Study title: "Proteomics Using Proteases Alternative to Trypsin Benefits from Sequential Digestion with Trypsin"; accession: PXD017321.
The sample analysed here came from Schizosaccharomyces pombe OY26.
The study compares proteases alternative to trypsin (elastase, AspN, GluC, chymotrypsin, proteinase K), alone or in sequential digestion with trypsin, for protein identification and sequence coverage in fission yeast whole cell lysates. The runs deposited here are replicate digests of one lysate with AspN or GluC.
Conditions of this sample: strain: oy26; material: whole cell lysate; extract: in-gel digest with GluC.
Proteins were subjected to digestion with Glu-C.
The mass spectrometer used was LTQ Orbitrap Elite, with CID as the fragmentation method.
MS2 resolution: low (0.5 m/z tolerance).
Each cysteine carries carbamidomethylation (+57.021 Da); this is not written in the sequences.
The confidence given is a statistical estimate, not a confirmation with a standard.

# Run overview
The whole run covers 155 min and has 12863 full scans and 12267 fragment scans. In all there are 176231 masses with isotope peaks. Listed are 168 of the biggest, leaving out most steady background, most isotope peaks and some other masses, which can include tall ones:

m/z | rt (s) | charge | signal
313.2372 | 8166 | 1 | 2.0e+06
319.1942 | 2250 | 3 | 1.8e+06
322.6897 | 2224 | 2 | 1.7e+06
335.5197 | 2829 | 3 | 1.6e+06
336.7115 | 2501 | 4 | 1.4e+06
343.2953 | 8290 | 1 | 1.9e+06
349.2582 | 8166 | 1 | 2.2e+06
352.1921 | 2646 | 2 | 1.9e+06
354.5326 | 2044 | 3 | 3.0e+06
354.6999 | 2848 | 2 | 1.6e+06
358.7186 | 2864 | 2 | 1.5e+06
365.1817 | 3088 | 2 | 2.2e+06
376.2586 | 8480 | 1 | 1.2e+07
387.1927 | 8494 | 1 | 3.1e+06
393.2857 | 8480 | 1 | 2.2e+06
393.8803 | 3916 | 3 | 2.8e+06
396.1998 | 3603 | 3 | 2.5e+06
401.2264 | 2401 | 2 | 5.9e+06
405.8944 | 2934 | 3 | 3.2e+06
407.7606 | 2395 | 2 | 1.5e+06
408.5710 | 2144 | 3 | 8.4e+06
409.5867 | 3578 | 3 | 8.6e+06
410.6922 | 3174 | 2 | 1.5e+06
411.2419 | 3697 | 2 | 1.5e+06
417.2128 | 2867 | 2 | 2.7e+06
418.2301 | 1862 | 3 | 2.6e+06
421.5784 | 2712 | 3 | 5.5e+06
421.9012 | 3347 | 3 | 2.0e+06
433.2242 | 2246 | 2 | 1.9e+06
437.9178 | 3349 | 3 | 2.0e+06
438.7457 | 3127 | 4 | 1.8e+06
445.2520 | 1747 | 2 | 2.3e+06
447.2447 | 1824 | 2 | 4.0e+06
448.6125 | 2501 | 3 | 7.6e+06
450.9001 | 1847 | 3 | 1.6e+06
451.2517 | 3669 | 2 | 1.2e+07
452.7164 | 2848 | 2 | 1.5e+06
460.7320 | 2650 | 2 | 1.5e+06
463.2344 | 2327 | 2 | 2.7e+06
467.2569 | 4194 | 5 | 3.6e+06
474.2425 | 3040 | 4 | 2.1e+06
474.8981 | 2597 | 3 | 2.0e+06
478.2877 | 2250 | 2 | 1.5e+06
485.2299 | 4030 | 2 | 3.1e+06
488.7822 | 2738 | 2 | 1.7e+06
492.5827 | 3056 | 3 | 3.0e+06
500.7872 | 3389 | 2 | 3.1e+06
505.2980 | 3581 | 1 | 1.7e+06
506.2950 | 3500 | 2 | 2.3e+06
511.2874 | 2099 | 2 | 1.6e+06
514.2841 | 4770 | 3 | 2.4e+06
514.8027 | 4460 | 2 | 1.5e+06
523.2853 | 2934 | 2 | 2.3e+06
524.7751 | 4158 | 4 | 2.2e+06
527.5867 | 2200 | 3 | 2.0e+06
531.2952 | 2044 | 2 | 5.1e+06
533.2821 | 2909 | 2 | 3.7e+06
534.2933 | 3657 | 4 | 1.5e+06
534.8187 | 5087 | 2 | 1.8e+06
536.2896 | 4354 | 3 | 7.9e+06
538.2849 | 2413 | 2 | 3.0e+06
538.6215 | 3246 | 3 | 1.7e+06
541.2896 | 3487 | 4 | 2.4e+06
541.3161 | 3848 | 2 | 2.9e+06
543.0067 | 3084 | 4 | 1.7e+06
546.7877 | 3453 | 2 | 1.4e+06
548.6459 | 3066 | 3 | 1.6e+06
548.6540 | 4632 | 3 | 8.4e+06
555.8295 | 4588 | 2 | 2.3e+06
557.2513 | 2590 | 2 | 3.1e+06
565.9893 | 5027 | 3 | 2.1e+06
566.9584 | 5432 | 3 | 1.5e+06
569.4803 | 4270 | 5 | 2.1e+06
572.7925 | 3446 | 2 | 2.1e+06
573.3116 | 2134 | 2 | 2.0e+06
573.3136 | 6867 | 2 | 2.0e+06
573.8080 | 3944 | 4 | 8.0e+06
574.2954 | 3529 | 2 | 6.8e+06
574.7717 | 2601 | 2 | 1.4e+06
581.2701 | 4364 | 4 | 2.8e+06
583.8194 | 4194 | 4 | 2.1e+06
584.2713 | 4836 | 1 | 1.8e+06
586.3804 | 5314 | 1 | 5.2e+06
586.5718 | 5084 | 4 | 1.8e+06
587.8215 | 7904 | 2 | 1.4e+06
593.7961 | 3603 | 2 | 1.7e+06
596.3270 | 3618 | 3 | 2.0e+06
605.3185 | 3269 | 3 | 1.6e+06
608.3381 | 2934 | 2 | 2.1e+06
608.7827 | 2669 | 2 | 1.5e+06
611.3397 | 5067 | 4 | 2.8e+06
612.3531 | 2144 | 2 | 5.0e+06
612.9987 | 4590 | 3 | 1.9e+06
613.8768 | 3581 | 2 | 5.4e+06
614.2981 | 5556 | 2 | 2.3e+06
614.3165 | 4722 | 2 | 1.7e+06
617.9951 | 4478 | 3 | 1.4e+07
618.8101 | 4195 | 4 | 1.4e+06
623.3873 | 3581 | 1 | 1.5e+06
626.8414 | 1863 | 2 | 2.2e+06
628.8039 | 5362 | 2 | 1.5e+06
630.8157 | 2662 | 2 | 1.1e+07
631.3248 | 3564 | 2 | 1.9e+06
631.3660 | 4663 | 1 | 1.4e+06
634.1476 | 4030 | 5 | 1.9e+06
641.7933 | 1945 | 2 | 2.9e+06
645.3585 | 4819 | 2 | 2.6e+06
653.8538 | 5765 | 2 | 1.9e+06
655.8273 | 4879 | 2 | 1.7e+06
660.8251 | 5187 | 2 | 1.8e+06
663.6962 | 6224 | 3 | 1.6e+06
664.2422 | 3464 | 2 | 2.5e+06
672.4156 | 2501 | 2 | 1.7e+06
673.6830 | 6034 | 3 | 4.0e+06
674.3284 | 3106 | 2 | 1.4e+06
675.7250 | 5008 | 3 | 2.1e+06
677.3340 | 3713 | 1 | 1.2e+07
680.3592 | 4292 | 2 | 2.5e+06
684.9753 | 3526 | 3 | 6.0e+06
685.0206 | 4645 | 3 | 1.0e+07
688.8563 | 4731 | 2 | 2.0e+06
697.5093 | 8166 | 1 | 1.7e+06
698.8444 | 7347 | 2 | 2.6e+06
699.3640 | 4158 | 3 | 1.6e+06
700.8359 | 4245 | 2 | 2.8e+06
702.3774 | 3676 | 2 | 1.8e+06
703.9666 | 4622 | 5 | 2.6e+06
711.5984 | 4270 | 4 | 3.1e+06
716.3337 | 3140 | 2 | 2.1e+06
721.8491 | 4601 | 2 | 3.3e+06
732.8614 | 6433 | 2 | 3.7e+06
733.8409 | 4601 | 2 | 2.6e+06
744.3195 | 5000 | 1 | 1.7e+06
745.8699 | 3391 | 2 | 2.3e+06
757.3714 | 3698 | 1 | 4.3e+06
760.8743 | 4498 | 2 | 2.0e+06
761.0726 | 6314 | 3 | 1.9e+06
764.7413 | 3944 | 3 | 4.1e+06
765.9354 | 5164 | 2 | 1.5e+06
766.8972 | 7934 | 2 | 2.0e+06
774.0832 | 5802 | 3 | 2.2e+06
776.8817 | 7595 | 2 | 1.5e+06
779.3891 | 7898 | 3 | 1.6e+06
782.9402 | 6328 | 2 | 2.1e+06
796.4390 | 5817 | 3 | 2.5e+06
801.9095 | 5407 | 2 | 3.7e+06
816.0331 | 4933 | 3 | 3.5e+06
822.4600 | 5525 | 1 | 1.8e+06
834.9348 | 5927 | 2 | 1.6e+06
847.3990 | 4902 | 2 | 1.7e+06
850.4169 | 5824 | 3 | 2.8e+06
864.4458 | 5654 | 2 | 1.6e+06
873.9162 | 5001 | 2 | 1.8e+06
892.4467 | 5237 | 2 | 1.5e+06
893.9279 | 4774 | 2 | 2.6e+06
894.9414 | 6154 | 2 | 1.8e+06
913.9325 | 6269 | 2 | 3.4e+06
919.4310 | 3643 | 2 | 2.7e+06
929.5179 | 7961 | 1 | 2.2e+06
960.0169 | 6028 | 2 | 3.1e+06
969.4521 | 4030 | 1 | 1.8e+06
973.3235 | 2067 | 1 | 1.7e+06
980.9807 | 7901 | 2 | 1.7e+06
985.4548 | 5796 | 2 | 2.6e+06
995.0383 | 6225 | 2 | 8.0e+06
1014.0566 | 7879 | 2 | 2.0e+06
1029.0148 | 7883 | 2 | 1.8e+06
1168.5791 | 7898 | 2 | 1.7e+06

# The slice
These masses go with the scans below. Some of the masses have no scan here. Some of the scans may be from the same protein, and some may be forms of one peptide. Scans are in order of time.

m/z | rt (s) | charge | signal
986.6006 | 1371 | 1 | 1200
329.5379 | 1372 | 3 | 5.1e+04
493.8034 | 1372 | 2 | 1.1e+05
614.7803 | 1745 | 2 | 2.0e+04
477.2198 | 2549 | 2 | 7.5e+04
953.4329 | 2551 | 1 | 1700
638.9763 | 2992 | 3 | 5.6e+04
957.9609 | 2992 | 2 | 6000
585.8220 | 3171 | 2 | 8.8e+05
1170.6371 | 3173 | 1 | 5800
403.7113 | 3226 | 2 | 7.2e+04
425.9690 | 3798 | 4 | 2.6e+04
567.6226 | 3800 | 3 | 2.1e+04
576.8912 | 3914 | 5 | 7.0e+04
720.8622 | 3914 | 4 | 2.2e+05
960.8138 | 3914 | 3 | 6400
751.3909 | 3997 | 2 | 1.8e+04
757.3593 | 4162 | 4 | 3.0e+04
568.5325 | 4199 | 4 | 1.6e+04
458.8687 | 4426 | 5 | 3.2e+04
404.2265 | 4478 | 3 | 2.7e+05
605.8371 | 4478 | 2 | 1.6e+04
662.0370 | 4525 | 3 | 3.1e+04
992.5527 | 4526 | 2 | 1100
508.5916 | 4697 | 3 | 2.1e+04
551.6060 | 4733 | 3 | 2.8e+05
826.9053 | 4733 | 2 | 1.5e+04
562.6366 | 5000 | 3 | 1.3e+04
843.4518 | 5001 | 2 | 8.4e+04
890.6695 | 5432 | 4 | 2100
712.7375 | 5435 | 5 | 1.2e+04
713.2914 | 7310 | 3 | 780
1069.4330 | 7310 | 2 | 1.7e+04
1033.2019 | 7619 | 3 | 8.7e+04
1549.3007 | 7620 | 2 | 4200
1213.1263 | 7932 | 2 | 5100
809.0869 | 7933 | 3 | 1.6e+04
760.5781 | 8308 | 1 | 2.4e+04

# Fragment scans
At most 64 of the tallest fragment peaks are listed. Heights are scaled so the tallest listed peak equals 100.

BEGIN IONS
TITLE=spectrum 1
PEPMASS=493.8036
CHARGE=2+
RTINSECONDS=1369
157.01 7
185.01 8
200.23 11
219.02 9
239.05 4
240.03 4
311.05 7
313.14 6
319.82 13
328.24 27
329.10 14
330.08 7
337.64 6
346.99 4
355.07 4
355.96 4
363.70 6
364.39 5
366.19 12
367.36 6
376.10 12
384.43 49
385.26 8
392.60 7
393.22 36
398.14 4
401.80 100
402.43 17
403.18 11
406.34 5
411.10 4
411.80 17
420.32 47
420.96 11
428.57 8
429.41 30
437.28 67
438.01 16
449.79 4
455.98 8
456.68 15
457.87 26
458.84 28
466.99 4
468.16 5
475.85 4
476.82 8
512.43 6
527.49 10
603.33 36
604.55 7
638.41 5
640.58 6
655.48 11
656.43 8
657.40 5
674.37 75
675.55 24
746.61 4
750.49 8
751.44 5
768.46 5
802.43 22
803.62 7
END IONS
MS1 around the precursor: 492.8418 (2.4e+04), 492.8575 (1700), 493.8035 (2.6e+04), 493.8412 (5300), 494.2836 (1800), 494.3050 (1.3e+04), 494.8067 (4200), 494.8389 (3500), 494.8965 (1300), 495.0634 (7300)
Likeliest peptide: LAKAKKQAE
Confidence: 0.99
Marked peaks: a2 157.01, b2 185.01, y2 219.02, b3 313.14, b4-H2O 366.19, b4 384.43, b4 isotope 385.26, y7++ 401.80, b8++ 420.32, y8++ 437.28, b5 512.43, y5 603.33, b6 640.58, y6 674.37, y6 isotope 675.55, b7-H2O 750.49, b7 768.46, y7 802.43, y7 isotope 803.62

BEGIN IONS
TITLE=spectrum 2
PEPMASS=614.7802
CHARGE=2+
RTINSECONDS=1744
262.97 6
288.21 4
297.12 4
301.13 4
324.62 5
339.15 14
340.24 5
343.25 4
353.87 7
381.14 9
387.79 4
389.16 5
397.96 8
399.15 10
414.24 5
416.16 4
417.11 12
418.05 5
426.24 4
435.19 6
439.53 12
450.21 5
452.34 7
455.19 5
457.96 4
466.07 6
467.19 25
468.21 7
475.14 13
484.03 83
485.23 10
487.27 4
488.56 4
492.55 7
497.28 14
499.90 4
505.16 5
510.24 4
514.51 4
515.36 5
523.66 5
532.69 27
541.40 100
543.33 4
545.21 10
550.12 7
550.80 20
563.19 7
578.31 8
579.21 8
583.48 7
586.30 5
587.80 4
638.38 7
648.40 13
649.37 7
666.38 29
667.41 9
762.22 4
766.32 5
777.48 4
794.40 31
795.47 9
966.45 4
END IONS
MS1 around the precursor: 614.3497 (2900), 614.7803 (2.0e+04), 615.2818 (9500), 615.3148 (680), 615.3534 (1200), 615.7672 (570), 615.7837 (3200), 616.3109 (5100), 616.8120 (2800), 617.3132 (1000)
Likeliest peptide: (pyro)-QARQKAQGDDE
Confidence: 0.99
Marked peaks: y2 262.97, b3 339.15, y4-H2O 417.11, y4-H2O isotope 418.05, y4 435.19, b4-NH3 450.21, b4 467.19, b4 isotope 468.21, b9++ 484.03, b10++ 541.40, y5-H2O 545.21, y5 563.19, b5-NH3 578.31, b6-H2O 648.40, b6 666.38, b6 isotope 667.41, y7 762.22, b7-NH3 777.48, b7 794.40, b7 isotope 795.47, b9 966.45

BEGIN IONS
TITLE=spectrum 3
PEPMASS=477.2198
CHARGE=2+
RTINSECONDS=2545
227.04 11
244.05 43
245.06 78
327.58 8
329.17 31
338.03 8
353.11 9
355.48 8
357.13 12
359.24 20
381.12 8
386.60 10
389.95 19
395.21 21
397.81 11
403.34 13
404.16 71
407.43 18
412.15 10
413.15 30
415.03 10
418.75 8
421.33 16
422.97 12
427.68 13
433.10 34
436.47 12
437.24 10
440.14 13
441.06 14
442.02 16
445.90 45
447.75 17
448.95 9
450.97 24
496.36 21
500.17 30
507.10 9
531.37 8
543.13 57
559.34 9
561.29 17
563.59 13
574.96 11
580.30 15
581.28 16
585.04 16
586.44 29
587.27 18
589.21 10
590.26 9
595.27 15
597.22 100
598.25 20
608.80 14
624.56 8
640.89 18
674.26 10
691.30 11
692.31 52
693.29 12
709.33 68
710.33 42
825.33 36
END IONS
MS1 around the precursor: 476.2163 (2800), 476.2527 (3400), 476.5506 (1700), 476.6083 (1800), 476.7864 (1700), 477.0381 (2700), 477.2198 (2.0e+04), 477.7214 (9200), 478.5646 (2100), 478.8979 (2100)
Likeliest peptide: GADLTHNPE
Confidence: 0.99
Marked peaks: y2-H2O or b3-NH3 227.04, b3 244.05, y2 245.06, b4 357.13, y3 359.24, y7++ 413.15, b6 595.27, y5 597.22, y5 isotope 598.25, b7-H2O 691.30, b7-NH3 or y6-H2O 692.31, b7 709.33, y6 710.33, y7 825.33

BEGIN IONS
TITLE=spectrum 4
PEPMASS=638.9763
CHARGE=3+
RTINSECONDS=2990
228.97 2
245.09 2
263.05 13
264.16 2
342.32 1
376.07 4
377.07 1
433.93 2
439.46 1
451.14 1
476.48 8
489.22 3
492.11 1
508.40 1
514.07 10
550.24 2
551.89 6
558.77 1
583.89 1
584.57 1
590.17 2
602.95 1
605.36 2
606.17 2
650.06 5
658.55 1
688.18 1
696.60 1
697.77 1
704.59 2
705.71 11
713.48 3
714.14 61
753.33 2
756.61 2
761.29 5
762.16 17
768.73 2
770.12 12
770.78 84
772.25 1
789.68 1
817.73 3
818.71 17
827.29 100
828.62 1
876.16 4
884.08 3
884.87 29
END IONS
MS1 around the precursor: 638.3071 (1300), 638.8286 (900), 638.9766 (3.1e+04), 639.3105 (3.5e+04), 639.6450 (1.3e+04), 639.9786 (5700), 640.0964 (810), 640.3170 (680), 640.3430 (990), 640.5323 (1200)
Likeliest peptide: QARQKAQGDDEAQIIDE
Confidence: 0.99
Marked peaks: y2-H2O 245.09, y2 263.05, y3 376.07, y3 isotope 377.07, y4 489.22, b14+++ 514.07, b12++ 650.06, b13++ 714.14, b14-NH3++ 762.16, b14++ 770.78, b15-NH3++ 818.71, b15++ 827.29, b16++ or y16-H2O++ 884.87

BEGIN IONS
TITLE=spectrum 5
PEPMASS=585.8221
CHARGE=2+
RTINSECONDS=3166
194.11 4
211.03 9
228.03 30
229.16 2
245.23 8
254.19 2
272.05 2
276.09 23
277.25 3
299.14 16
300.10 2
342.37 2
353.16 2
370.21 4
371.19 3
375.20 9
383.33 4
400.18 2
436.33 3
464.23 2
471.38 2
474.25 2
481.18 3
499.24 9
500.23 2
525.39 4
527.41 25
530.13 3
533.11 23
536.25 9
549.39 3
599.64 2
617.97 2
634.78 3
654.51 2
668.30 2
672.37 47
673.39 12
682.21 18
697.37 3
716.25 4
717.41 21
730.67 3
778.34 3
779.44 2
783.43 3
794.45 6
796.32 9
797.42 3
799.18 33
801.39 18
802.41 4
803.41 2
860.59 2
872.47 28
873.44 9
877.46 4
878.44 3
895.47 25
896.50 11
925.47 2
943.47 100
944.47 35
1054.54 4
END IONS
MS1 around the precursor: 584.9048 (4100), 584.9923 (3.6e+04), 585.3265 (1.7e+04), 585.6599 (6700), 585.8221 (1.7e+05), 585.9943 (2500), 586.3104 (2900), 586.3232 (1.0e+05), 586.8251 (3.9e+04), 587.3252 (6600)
Likeliest peptide: VQAAEPTVVKE
Confidence: 0.99
Marked peaks: b2-NH3 211.03, b2 228.03, y2 276.09, b3 299.14, b4-NH3 353.16, b4 370.21, y3 375.20, y4 474.25, b5-H2O 481.18, b5 499.24, b5 isotope 500.23, y10-H2O++ 527.41, y10++ 536.25, y6 672.37, y6 isotope 673.39, b7 697.37, b8-H2O 778.34, y7-H2O 783.43, b8 796.32, b8 isotope 797.42, y7 801.39, y7 isotope 802.41, y8 872.47, y8 isotope 873.44, b9-H2O 877.46, b9 895.47, b9 isotope 896.50, y9-H2O 925.47, y9 943.47, y9 isotope 944.47, y10-NH3 1054.54

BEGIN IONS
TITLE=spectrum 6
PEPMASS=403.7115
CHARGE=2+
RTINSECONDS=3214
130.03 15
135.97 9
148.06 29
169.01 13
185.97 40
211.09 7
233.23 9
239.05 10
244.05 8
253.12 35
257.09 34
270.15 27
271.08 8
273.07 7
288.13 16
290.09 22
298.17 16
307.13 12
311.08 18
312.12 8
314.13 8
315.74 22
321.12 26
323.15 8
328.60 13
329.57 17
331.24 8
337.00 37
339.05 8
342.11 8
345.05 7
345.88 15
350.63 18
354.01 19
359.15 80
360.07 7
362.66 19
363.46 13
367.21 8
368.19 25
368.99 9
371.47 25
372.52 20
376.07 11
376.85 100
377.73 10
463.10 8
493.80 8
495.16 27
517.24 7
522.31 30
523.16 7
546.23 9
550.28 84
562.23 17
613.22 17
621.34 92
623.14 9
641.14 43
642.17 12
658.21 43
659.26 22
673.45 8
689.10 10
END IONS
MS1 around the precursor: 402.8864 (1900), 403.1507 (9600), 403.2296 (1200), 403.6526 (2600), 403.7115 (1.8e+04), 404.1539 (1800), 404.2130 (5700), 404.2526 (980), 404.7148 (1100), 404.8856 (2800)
Likeliest peptide: ANAFLRD
Confidence: 0.99
Marked peaks: b2-NH3 169.01, b2 185.97, b3-H2O 239.05, b3 257.09, y2-NH3 273.07, y2 290.09, y6++ 368.19, b5 517.24, y4 550.28, y5 621.34, b6 673.45

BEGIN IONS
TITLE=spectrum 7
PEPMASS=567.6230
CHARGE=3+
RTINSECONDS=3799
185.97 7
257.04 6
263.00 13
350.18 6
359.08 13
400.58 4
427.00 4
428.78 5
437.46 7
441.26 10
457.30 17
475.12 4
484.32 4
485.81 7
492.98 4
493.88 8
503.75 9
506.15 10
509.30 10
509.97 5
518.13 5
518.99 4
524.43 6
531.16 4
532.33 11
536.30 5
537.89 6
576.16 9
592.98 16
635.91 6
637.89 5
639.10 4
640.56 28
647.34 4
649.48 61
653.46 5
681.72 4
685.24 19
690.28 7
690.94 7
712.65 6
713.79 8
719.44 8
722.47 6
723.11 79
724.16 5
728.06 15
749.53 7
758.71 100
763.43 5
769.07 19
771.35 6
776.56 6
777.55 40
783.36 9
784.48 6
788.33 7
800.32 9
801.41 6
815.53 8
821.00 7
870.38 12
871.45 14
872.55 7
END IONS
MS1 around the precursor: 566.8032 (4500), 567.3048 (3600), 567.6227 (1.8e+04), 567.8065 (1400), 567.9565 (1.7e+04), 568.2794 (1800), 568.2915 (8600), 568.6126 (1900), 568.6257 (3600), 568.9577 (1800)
Likeliest peptide: ANAFLRDLCAKHGVE
Confidence: 0.99
Marked peaks: b3 257.04, y4 441.26, y8++ 457.30, y10++ 592.98, y6 or y11-H2O++ 640.56, y11++ 649.48, y12++ 723.11, b13++ 728.06, y13++ 758.71, b14++ 777.55, y7-NH3 783.36, y7-NH3 isotope 784.48, b7 788.33, y7 800.32, y7 isotope 801.41, y14++ 815.53

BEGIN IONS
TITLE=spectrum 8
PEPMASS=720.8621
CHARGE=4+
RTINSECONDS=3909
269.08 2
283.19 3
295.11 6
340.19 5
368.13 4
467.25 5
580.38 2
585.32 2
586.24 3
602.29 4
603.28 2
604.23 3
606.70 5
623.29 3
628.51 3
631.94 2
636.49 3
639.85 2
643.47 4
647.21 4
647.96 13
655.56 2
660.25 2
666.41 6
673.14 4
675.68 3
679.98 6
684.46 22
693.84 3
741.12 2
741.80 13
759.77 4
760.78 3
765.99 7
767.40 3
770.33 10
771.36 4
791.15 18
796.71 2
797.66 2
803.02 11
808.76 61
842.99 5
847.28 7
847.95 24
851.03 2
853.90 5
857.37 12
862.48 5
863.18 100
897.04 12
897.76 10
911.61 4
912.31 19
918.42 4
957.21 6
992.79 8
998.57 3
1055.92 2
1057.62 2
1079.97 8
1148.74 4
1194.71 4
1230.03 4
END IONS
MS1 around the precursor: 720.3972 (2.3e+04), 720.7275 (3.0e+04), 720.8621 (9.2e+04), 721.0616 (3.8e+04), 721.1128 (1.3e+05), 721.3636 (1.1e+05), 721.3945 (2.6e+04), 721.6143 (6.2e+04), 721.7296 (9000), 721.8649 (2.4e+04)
Likeliest peptide: KAASAPVAAPKSSSKKEEDLDPSQYFE
Confidence: 0.90
Marked peaks: y2 295.11, y4 586.24, b9 767.40, y6 770.33, y6 isotope 771.36, b24+++ 808.76, b25+++ 863.18, b11 992.79, y18++ 1057.62

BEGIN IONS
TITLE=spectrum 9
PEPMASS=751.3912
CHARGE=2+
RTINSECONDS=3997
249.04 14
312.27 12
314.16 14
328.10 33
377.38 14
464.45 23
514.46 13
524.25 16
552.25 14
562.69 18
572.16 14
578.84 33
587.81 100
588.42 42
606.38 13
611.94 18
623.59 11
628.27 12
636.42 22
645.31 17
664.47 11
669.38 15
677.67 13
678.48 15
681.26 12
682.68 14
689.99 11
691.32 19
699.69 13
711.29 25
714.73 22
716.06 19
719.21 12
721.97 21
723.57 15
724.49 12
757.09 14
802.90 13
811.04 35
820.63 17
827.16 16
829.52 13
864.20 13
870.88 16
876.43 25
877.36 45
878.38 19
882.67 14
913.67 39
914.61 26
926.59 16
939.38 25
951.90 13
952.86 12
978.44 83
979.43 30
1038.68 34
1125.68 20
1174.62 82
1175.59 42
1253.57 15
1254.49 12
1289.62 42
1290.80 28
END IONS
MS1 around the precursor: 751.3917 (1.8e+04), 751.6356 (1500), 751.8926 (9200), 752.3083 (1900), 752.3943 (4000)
Likeliest peptide: VLDPVTGEQVSKTE
Confidence: 0.99
Marked peaks: y2 249.04, b3 328.10, y3 377.38, y4 464.45, b5 524.25, y11++ 587.81, y12++ 645.31, b7-H2O 664.47, y6 691.32, y8 877.36, y8 isotope 878.38, b9 939.38, y9 978.44, y9 isotope 979.43, b10 1038.68, b11 1125.68, y11 1174.62, y11 isotope 1175.59, b12 1253.57, b12 isotope 1254.49, y12 1289.62, y12 isotope 1290.80

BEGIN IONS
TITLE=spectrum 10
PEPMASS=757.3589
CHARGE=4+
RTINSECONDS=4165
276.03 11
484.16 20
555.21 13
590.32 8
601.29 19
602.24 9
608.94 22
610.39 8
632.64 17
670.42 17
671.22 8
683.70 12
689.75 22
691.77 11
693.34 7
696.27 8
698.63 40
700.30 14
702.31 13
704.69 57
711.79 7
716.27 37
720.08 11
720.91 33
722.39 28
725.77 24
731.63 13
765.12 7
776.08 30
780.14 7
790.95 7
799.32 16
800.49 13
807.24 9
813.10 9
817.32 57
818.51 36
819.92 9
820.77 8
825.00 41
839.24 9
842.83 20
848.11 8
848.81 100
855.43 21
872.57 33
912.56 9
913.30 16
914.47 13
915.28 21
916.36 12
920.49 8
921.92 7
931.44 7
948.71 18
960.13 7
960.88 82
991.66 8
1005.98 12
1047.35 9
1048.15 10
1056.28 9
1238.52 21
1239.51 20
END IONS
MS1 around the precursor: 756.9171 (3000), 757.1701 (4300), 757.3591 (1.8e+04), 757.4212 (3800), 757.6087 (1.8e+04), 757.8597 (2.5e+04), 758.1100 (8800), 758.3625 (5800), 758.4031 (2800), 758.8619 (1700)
Likeliest peptide: IHADGKKLQVMCQAQDADTVDFAAQHE
Confidence: 0.99
Marked peaks: y4 484.16, y5 555.21, b16+++ 608.94, b17+++ 632.64, y6 702.31, b19+++ 704.69, a7 722.39, b21+++ 776.08, b14++ 790.95, y7-H2O 799.32, y7 817.32, y7 isotope 818.51, b22+++ 825.00, b23+++ 848.81, b15++ 855.43, b24+++ 872.57, b16++ 912.56, y17-H2O++ 960.13, b26+++ 960.88, b9 991.66, b19++ 1056.28

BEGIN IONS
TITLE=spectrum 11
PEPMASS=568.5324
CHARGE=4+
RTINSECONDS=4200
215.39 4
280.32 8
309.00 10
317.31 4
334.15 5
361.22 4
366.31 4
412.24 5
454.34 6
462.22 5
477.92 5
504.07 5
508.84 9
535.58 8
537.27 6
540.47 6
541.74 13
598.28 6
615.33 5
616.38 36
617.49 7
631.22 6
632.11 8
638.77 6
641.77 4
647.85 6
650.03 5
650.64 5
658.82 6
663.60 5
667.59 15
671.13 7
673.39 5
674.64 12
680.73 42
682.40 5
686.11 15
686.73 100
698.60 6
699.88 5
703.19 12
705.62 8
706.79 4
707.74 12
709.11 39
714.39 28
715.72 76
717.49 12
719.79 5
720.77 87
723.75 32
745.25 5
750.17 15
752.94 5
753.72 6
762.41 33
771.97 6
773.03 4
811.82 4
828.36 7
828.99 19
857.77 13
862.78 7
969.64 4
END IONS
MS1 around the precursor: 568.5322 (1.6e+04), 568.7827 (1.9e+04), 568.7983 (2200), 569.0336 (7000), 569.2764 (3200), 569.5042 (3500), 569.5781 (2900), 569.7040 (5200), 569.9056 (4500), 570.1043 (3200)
Likeliest peptide: LTGSYKVPYHPEGPEGPKWE
Confidence: 0.99
Marked peaks: y5++ 309.00, y2 334.15, y3 462.22, y5 616.38, y5 isotope 617.49, y17+++ 667.59, b12++ or y18+++ 686.73, b19+++ 709.11, b13++ 715.72, y6 745.25, b18++ 969.64

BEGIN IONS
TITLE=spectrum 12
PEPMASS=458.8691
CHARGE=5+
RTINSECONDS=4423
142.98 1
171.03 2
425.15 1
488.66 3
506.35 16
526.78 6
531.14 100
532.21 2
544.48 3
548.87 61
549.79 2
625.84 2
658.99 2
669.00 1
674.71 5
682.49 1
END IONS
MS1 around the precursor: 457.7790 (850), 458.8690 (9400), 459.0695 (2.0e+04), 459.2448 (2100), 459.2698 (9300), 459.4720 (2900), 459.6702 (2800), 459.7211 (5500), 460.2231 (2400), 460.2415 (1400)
Likeliest peptide: no confident match

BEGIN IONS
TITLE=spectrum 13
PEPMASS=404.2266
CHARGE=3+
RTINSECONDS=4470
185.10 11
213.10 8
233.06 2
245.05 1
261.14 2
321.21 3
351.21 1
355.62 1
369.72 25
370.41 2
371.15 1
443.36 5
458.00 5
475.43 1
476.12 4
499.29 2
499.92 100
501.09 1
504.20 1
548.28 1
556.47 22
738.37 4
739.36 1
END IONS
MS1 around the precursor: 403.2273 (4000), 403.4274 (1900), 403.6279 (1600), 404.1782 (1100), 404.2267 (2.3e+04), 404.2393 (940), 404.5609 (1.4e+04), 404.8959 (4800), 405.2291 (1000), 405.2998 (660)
Likeliest peptide: VLLFPHMKPE
Confidence: 0.99
Marked peaks: a2 185.10, b2 213.10, y5++ 321.21, y6++ 369.72, y7++ 443.36, y8++ 499.92, y9++ 556.47, y6 738.37, y6 isotope 739.36

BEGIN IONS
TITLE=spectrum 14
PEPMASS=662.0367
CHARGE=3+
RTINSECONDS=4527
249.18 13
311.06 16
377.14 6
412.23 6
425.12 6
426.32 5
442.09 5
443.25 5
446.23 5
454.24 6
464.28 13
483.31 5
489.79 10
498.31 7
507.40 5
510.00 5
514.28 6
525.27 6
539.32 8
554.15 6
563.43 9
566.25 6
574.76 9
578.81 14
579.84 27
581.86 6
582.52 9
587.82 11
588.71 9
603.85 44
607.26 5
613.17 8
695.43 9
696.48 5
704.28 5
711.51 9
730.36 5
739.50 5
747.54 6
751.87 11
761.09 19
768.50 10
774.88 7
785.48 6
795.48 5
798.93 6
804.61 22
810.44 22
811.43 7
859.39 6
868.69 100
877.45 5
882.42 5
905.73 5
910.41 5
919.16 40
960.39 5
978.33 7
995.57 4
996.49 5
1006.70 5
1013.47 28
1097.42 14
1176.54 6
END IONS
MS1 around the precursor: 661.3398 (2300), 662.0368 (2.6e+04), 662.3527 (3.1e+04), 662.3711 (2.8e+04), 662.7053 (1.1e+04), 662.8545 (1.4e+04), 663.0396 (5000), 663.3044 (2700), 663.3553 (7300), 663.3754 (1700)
Against scan 9, this peptide measures about 482.32 Da heavier. The peaks in common include scan 9's y2, y3, y4, y8 and y11++. Moved by the same mass: that scan's b3 to 810.44 (b8 here), b5 to 1006.70 (b10 here).
Likeliest peptide: AVKALVLDPVTGEQVSKTE
Confidence: 0.99
Marked peaks: y2 249.18, y3 377.14, b9++ 454.24, y4 464.28, b5 483.31, y9++ 489.79, y10++ 539.32, y5 563.43, y11-H2O++ 578.81, b6 582.52, y11++ 587.82, b18+++ 613.17, b7 695.43, b7 isotope 696.48, b14++ 711.51, y14++ or b15-H2O++ 751.87, b15++ 761.09, b16++ 804.61, b8 810.44, b8 isotope 811.43, b17++ 868.69, y8 877.45, b18++ 919.16, b10 1006.70

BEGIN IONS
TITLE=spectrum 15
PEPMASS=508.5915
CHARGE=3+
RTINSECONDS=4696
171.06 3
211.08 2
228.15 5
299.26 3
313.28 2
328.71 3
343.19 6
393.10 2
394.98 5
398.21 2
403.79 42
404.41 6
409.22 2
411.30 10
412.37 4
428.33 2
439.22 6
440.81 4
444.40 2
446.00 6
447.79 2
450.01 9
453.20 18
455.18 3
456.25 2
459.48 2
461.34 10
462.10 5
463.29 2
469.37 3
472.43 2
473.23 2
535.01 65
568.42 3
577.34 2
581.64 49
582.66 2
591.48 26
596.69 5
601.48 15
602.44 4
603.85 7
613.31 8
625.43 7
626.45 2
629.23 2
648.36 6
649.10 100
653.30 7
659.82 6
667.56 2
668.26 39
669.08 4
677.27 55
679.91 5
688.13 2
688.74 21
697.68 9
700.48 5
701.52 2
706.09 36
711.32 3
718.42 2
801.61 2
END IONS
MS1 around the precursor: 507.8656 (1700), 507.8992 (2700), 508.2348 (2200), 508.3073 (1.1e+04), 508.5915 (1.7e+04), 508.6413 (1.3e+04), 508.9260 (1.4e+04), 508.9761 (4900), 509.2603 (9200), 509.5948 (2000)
Likeliest peptide: LNDIFDQRARFE
Confidence: 0.99
Marked peaks: b2 228.15, b3 343.19, y6++ 403.79, y7++ 461.34, y8++ 535.01, y9++ 591.48, y10++ 649.10, b11++ 688.74, y11++ 706.09, b6 718.42

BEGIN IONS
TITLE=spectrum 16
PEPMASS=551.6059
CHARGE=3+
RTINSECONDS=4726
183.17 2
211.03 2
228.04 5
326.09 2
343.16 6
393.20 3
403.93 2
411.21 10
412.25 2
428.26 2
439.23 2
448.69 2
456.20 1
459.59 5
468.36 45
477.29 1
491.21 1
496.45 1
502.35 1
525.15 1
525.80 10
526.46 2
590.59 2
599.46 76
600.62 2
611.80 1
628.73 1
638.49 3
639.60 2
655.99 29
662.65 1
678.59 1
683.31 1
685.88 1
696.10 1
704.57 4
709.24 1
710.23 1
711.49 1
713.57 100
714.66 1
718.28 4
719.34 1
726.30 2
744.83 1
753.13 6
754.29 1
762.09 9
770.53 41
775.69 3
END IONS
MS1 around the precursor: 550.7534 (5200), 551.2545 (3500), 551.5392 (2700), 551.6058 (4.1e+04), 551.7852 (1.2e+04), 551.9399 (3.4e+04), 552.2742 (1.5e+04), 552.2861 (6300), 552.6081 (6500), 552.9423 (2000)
Against scan 15, this peptide measures about 129.04 Da heavier. The peaks in common include that scan's b2, b3 and b6. Shifted by that mass, divided by the ion's charge: that scan's y6++ to 468.36 (y7++ here), y7++ to 525.80 (y8++ here), y8++ to 599.46 (y9++ here), y9++ to 655.99 (y10++ here), y10++ to 713.57 (y11++ here).
Likeliest peptide: LNDIFDQRARFEE
Confidence: 0.99
Marked peaks: b2 228.04, b3 343.16, b4-NH3 439.23, y7++ 468.36, y8++ 525.80, y9++ 599.46, y10++ 655.99, y11++ 713.57, b6 718.28, b6 isotope 719.34, y12++ 770.53

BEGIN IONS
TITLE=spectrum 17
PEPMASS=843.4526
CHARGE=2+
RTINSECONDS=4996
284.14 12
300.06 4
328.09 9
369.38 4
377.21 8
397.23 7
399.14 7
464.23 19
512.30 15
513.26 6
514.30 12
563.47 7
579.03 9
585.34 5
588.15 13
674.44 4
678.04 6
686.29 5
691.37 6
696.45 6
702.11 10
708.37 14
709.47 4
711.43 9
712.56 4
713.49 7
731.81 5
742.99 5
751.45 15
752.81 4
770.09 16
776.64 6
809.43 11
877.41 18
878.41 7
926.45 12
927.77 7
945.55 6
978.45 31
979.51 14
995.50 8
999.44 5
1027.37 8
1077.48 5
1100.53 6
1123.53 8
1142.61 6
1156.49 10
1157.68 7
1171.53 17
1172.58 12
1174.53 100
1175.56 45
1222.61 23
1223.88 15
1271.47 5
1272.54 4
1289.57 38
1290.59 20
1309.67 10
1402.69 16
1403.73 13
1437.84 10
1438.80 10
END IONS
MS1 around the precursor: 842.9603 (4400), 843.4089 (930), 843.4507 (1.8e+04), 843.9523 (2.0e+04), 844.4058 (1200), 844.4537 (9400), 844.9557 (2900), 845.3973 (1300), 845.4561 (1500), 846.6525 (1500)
Against scan 9, the neutral mass is about 184.12 Da heavier. Recurring here: that scan's y3, y4, y6, y8, y9, y11 and y12. Moved by the same mass: scan 9's b3 to 512.30 (b5 here), b5 to 708.37 (b7 here), b9 to 1123.53 (b11 here), b10 to 1222.61 (b12 here), b11 to 1309.67 (b13 here).
Likeliest peptide: ALVLDPVTGEQVSKTE
Confidence: 0.99
Marked peaks: b3 284.14, a4 369.38, y3 377.21, b4 397.23, y4 464.23, b5 512.30, b5 isotope 513.26, y6-NH3 674.44, y6 691.37, y13++ 702.11, b7 708.37, b7 isotope 709.47, y14++ 751.45, b15++ 770.09, b8 809.43, y8 877.41, y8 isotope 878.41, y9 978.45, y9 isotope 979.51, b10 995.50, y10 1077.48, b11 1123.53, y11-H2O 1156.49, y11-H2O isotope 1157.68, y11 1174.53, y11 isotope 1175.56, b12 1222.61, y12 1289.57, y12 isotope 1290.59, b13 1309.67, y13 1402.69, y13 isotope 1403.73, b14 1437.84, b14 isotope 1438.80

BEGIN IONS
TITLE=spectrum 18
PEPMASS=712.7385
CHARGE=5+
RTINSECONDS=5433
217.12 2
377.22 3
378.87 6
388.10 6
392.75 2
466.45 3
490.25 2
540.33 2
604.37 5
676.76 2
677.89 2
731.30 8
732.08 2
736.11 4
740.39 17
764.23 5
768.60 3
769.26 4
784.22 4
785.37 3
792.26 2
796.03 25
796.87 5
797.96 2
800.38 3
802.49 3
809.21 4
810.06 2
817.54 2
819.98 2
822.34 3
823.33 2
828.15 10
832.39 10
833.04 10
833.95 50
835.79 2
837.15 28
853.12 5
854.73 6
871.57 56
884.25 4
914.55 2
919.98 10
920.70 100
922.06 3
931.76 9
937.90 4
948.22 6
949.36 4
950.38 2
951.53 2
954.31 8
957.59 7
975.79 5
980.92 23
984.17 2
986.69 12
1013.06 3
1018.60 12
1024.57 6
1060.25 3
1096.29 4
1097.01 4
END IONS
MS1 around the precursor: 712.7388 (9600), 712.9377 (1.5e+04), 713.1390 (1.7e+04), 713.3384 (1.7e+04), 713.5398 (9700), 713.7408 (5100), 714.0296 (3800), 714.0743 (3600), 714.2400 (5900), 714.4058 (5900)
Likeliest peptide: SECINPTFIIGHPQMMSPLAKYHRSDAGLCE
Confidence: 0.90
Marked peaks: b2 217.12, b3 377.22, b4 490.25, y19+++ 731.30, y21+++ 796.03, b7 802.49, y23+++ 871.57, b16-H2O++ 919.98, y27-H2O+++ or y27-NH3+++ 1018.60

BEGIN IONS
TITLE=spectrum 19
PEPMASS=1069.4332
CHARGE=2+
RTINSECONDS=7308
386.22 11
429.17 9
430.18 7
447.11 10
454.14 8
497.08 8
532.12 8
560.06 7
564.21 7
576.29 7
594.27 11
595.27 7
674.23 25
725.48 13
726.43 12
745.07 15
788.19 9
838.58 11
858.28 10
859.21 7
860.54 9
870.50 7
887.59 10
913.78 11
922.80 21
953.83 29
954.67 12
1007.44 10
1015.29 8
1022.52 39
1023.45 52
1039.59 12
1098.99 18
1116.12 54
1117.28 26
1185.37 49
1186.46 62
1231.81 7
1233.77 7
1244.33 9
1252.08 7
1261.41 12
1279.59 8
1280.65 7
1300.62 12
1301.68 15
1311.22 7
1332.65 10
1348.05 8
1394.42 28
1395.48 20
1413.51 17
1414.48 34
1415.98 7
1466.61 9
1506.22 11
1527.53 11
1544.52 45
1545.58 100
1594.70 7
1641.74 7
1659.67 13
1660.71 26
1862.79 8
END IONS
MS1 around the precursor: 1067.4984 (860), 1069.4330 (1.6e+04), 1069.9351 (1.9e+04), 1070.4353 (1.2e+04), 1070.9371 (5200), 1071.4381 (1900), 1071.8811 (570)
Likeliest peptide: FYQAYADYYDLMDTTEE
Confidence: 0.99
Marked peaks: y5-H2O 576.29, y5 594.27, y7 838.58, b8 1022.52, y9 1116.12, y9 isotope 1117.28, b9 1185.37, y10-H2O 1261.41, y10 1279.59, y10 isotope 1280.65, b10 1300.62, y11 1394.42, b11 1413.51, b12-NH3 1527.53, b12 1544.52, b13-H2O 1641.74, b13 1659.67

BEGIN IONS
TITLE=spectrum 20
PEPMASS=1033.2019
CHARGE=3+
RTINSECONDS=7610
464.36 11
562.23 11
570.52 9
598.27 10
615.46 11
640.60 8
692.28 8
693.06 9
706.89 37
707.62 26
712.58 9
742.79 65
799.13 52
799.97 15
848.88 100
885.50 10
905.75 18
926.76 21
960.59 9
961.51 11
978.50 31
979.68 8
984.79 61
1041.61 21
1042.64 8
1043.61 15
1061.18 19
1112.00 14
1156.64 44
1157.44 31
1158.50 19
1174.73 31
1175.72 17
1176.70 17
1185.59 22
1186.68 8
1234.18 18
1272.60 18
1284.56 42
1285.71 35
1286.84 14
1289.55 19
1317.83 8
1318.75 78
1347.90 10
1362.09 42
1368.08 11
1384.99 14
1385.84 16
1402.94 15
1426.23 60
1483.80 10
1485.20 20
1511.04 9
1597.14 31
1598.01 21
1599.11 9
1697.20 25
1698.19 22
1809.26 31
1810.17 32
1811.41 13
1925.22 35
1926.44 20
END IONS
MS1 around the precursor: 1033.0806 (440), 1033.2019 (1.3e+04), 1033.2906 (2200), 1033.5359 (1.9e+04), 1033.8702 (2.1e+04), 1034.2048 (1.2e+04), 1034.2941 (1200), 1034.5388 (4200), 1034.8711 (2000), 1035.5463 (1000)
Compared with scan 14, this peptide measures about 1113.50 Da heavier. The peaks in common include scan 14's y4. Shifted by that mass, divided by the ion's charge: scan 14's b5 to 1597.14 (b15 here), b7 to 1809.26 (b17 here), b15++ to 1317.83 (b25++ here).
Likeliest peptide: (ac)-SEEQVNGVTQAVKALVLDPVTGEQVSKTE
Confidence: 0.99
Marked peaks: y4 464.36, b5-NH3 598.27, b5 615.46, b13++ 706.89, b14++ 742.79, b15++ 799.13, b16++ 848.88, b8 885.50, y9-H2O 960.59, y9-NH3 961.51, y9 978.50, y9 isotope 979.68, y22++ 1156.64, y11 1174.73, y11 isotope 1175.72, b11 1185.59, b11 isotope 1186.68, y12-NH3 1272.60, b12 1284.56, b12 isotope 1285.71, y12 1289.55, b25++ 1317.83, y13-NH3 1385.84, y13 1402.94, b14 1483.80, y28++ 1485.20, b15 1597.14, b15 isotope 1598.01, b17 1809.26, b17 isotope 1810.17

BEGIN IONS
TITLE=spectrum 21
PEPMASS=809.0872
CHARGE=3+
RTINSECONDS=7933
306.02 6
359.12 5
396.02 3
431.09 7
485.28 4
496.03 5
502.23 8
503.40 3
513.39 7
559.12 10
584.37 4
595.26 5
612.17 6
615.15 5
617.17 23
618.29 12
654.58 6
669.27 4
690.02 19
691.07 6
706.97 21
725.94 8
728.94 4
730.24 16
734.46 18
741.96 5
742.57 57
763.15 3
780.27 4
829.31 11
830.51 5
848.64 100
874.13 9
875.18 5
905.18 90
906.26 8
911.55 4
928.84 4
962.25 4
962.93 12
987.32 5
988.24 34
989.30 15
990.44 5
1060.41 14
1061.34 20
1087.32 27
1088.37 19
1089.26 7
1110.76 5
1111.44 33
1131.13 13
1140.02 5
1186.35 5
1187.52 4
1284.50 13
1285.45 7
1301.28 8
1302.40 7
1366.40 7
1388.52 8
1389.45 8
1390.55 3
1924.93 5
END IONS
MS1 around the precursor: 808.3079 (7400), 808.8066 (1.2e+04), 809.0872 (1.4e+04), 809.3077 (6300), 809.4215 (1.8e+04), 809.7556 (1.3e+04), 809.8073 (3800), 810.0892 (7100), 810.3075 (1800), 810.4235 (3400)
Compared with scan 20, the neutral mass is about 672.34 Da lighter. The peaks in common include that scan's b5, b12, b13++, b14++ and b16++. Moved by the same mass: scan 20's y9 to 306.02 (y3 here), y11 to 502.23 (y5 here), y12 to 617.17 (y6 here), y13 to 730.24 (y7 here).
Likeliest peptide: (ac)-SEEQVNGVTQAVKALVLDPVTGE
Confidence: 0.99
Marked peaks: y3 306.02, y5 502.23, y5 isotope 503.40, b11-H2O++ 584.37, b5 615.15, y6 617.17, y6 isotope 618.29, b13++ 706.97, y7 730.24, b14++ 742.57, y8 829.31, b16++ 848.64, b17++ 905.18, b18++ 962.93, b20++ 1060.41, b21++ 1111.44, b12 1284.50, b12 isotope 1285.45

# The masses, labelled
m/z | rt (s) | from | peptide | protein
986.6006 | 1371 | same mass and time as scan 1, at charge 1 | LAKAKKQAE | krs1
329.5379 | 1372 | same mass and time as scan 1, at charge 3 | LAKAKKQAE | krs1
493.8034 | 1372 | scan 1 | LAKAKKQAE | krs1
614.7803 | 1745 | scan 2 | (pyro)-QARQKAQGDDE | krs1
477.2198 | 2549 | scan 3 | GADLTHNPE | krs1
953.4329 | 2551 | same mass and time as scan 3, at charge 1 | GADLTHNPE | krs1
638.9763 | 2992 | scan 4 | QARQKAQGDDEAQIIDE | krs1
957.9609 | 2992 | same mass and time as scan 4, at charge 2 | QARQKAQGDDEAQIIDE | krs1
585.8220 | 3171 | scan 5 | VQAAEPTVVKE | krs1
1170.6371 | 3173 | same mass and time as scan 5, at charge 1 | VQAAEPTVVKE | krs1
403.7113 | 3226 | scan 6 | ANAFLRD | krs1
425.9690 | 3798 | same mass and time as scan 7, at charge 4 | ANAFLRDLCAKHGVE | krs1
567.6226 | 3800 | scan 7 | ANAFLRDLCAKHGVE | krs1
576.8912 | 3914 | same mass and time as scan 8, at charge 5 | KAASAPVAAPKSSSKKEEDLDPSQYFE | krs1
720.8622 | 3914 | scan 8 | KAASAPVAAPKSSSKKEEDLDPSQYFE | krs1
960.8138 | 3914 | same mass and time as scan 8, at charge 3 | KAASAPVAAPKSSSKKEEDLDPSQYFE | krs1
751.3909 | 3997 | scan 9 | VLDPVTGEQVSKTE | krs1
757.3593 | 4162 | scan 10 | IHADGKKLQVMCQAQDADTVDFAAQHE | krs1
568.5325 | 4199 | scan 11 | LTGSYKVPYHPEGPEGPKWE | krs1
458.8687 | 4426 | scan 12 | not assigned | -
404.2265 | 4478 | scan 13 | VLLFPHMKPE | krs1
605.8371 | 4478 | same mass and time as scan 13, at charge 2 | VLLFPHMKPE | krs1
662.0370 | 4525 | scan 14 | AVKALVLDPVTGEQVSKTE | krs1
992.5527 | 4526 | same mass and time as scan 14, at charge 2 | AVKALVLDPVTGEQVSKTE | krs1
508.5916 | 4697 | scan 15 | LNDIFDQRARFE | krs1
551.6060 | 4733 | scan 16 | LNDIFDQRARFEE | krs1
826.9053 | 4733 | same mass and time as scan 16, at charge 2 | LNDIFDQRARFEE | krs1
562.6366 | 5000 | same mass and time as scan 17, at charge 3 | ALVLDPVTGEQVSKTE | krs1
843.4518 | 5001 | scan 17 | ALVLDPVTGEQVSKTE | krs1
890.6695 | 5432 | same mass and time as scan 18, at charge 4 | SECINPTFIIGHPQMMSPLAKYHRSDAGLCE | krs1
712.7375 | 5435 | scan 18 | SECINPTFIIGHPQMMSPLAKYHRSDAGLCE | krs1
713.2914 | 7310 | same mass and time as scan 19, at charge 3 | FYQAYADYYDLMDTTEE | krs1
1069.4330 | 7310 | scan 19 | FYQAYADYYDLMDTTEE | krs1
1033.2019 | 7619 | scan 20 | (ac)-SEEQVNGVTQAVKALVLDPVTGEQVSKTE | krs1
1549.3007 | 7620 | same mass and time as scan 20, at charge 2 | (ac)-SEEQVNGVTQAVKALVLDPVTGEQVSKTE | krs1
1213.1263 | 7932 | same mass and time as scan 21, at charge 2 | (ac)-SEEQVNGVTQAVKALVLDPVTGE | krs1
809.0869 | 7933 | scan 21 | (ac)-SEEQVNGVTQAVKALVLDPVTGE | krs1
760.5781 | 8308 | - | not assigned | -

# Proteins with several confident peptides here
- Scans 1, 2, 3, 4, 5, 6, 7, 8, 9, 10, 11, 13, 14, 15, 16, 17, 18, 19, 20 and 21: 20 peptides of Lysine--tRNA ligase, cytoplasmic (krs1, Q9UUE6). These scans cover residues 2-30, 42-77, 147-173, 330-338, 344-360, 369-388, 423-437, 458-488, 506-535 and 571-591 of its 591 residues.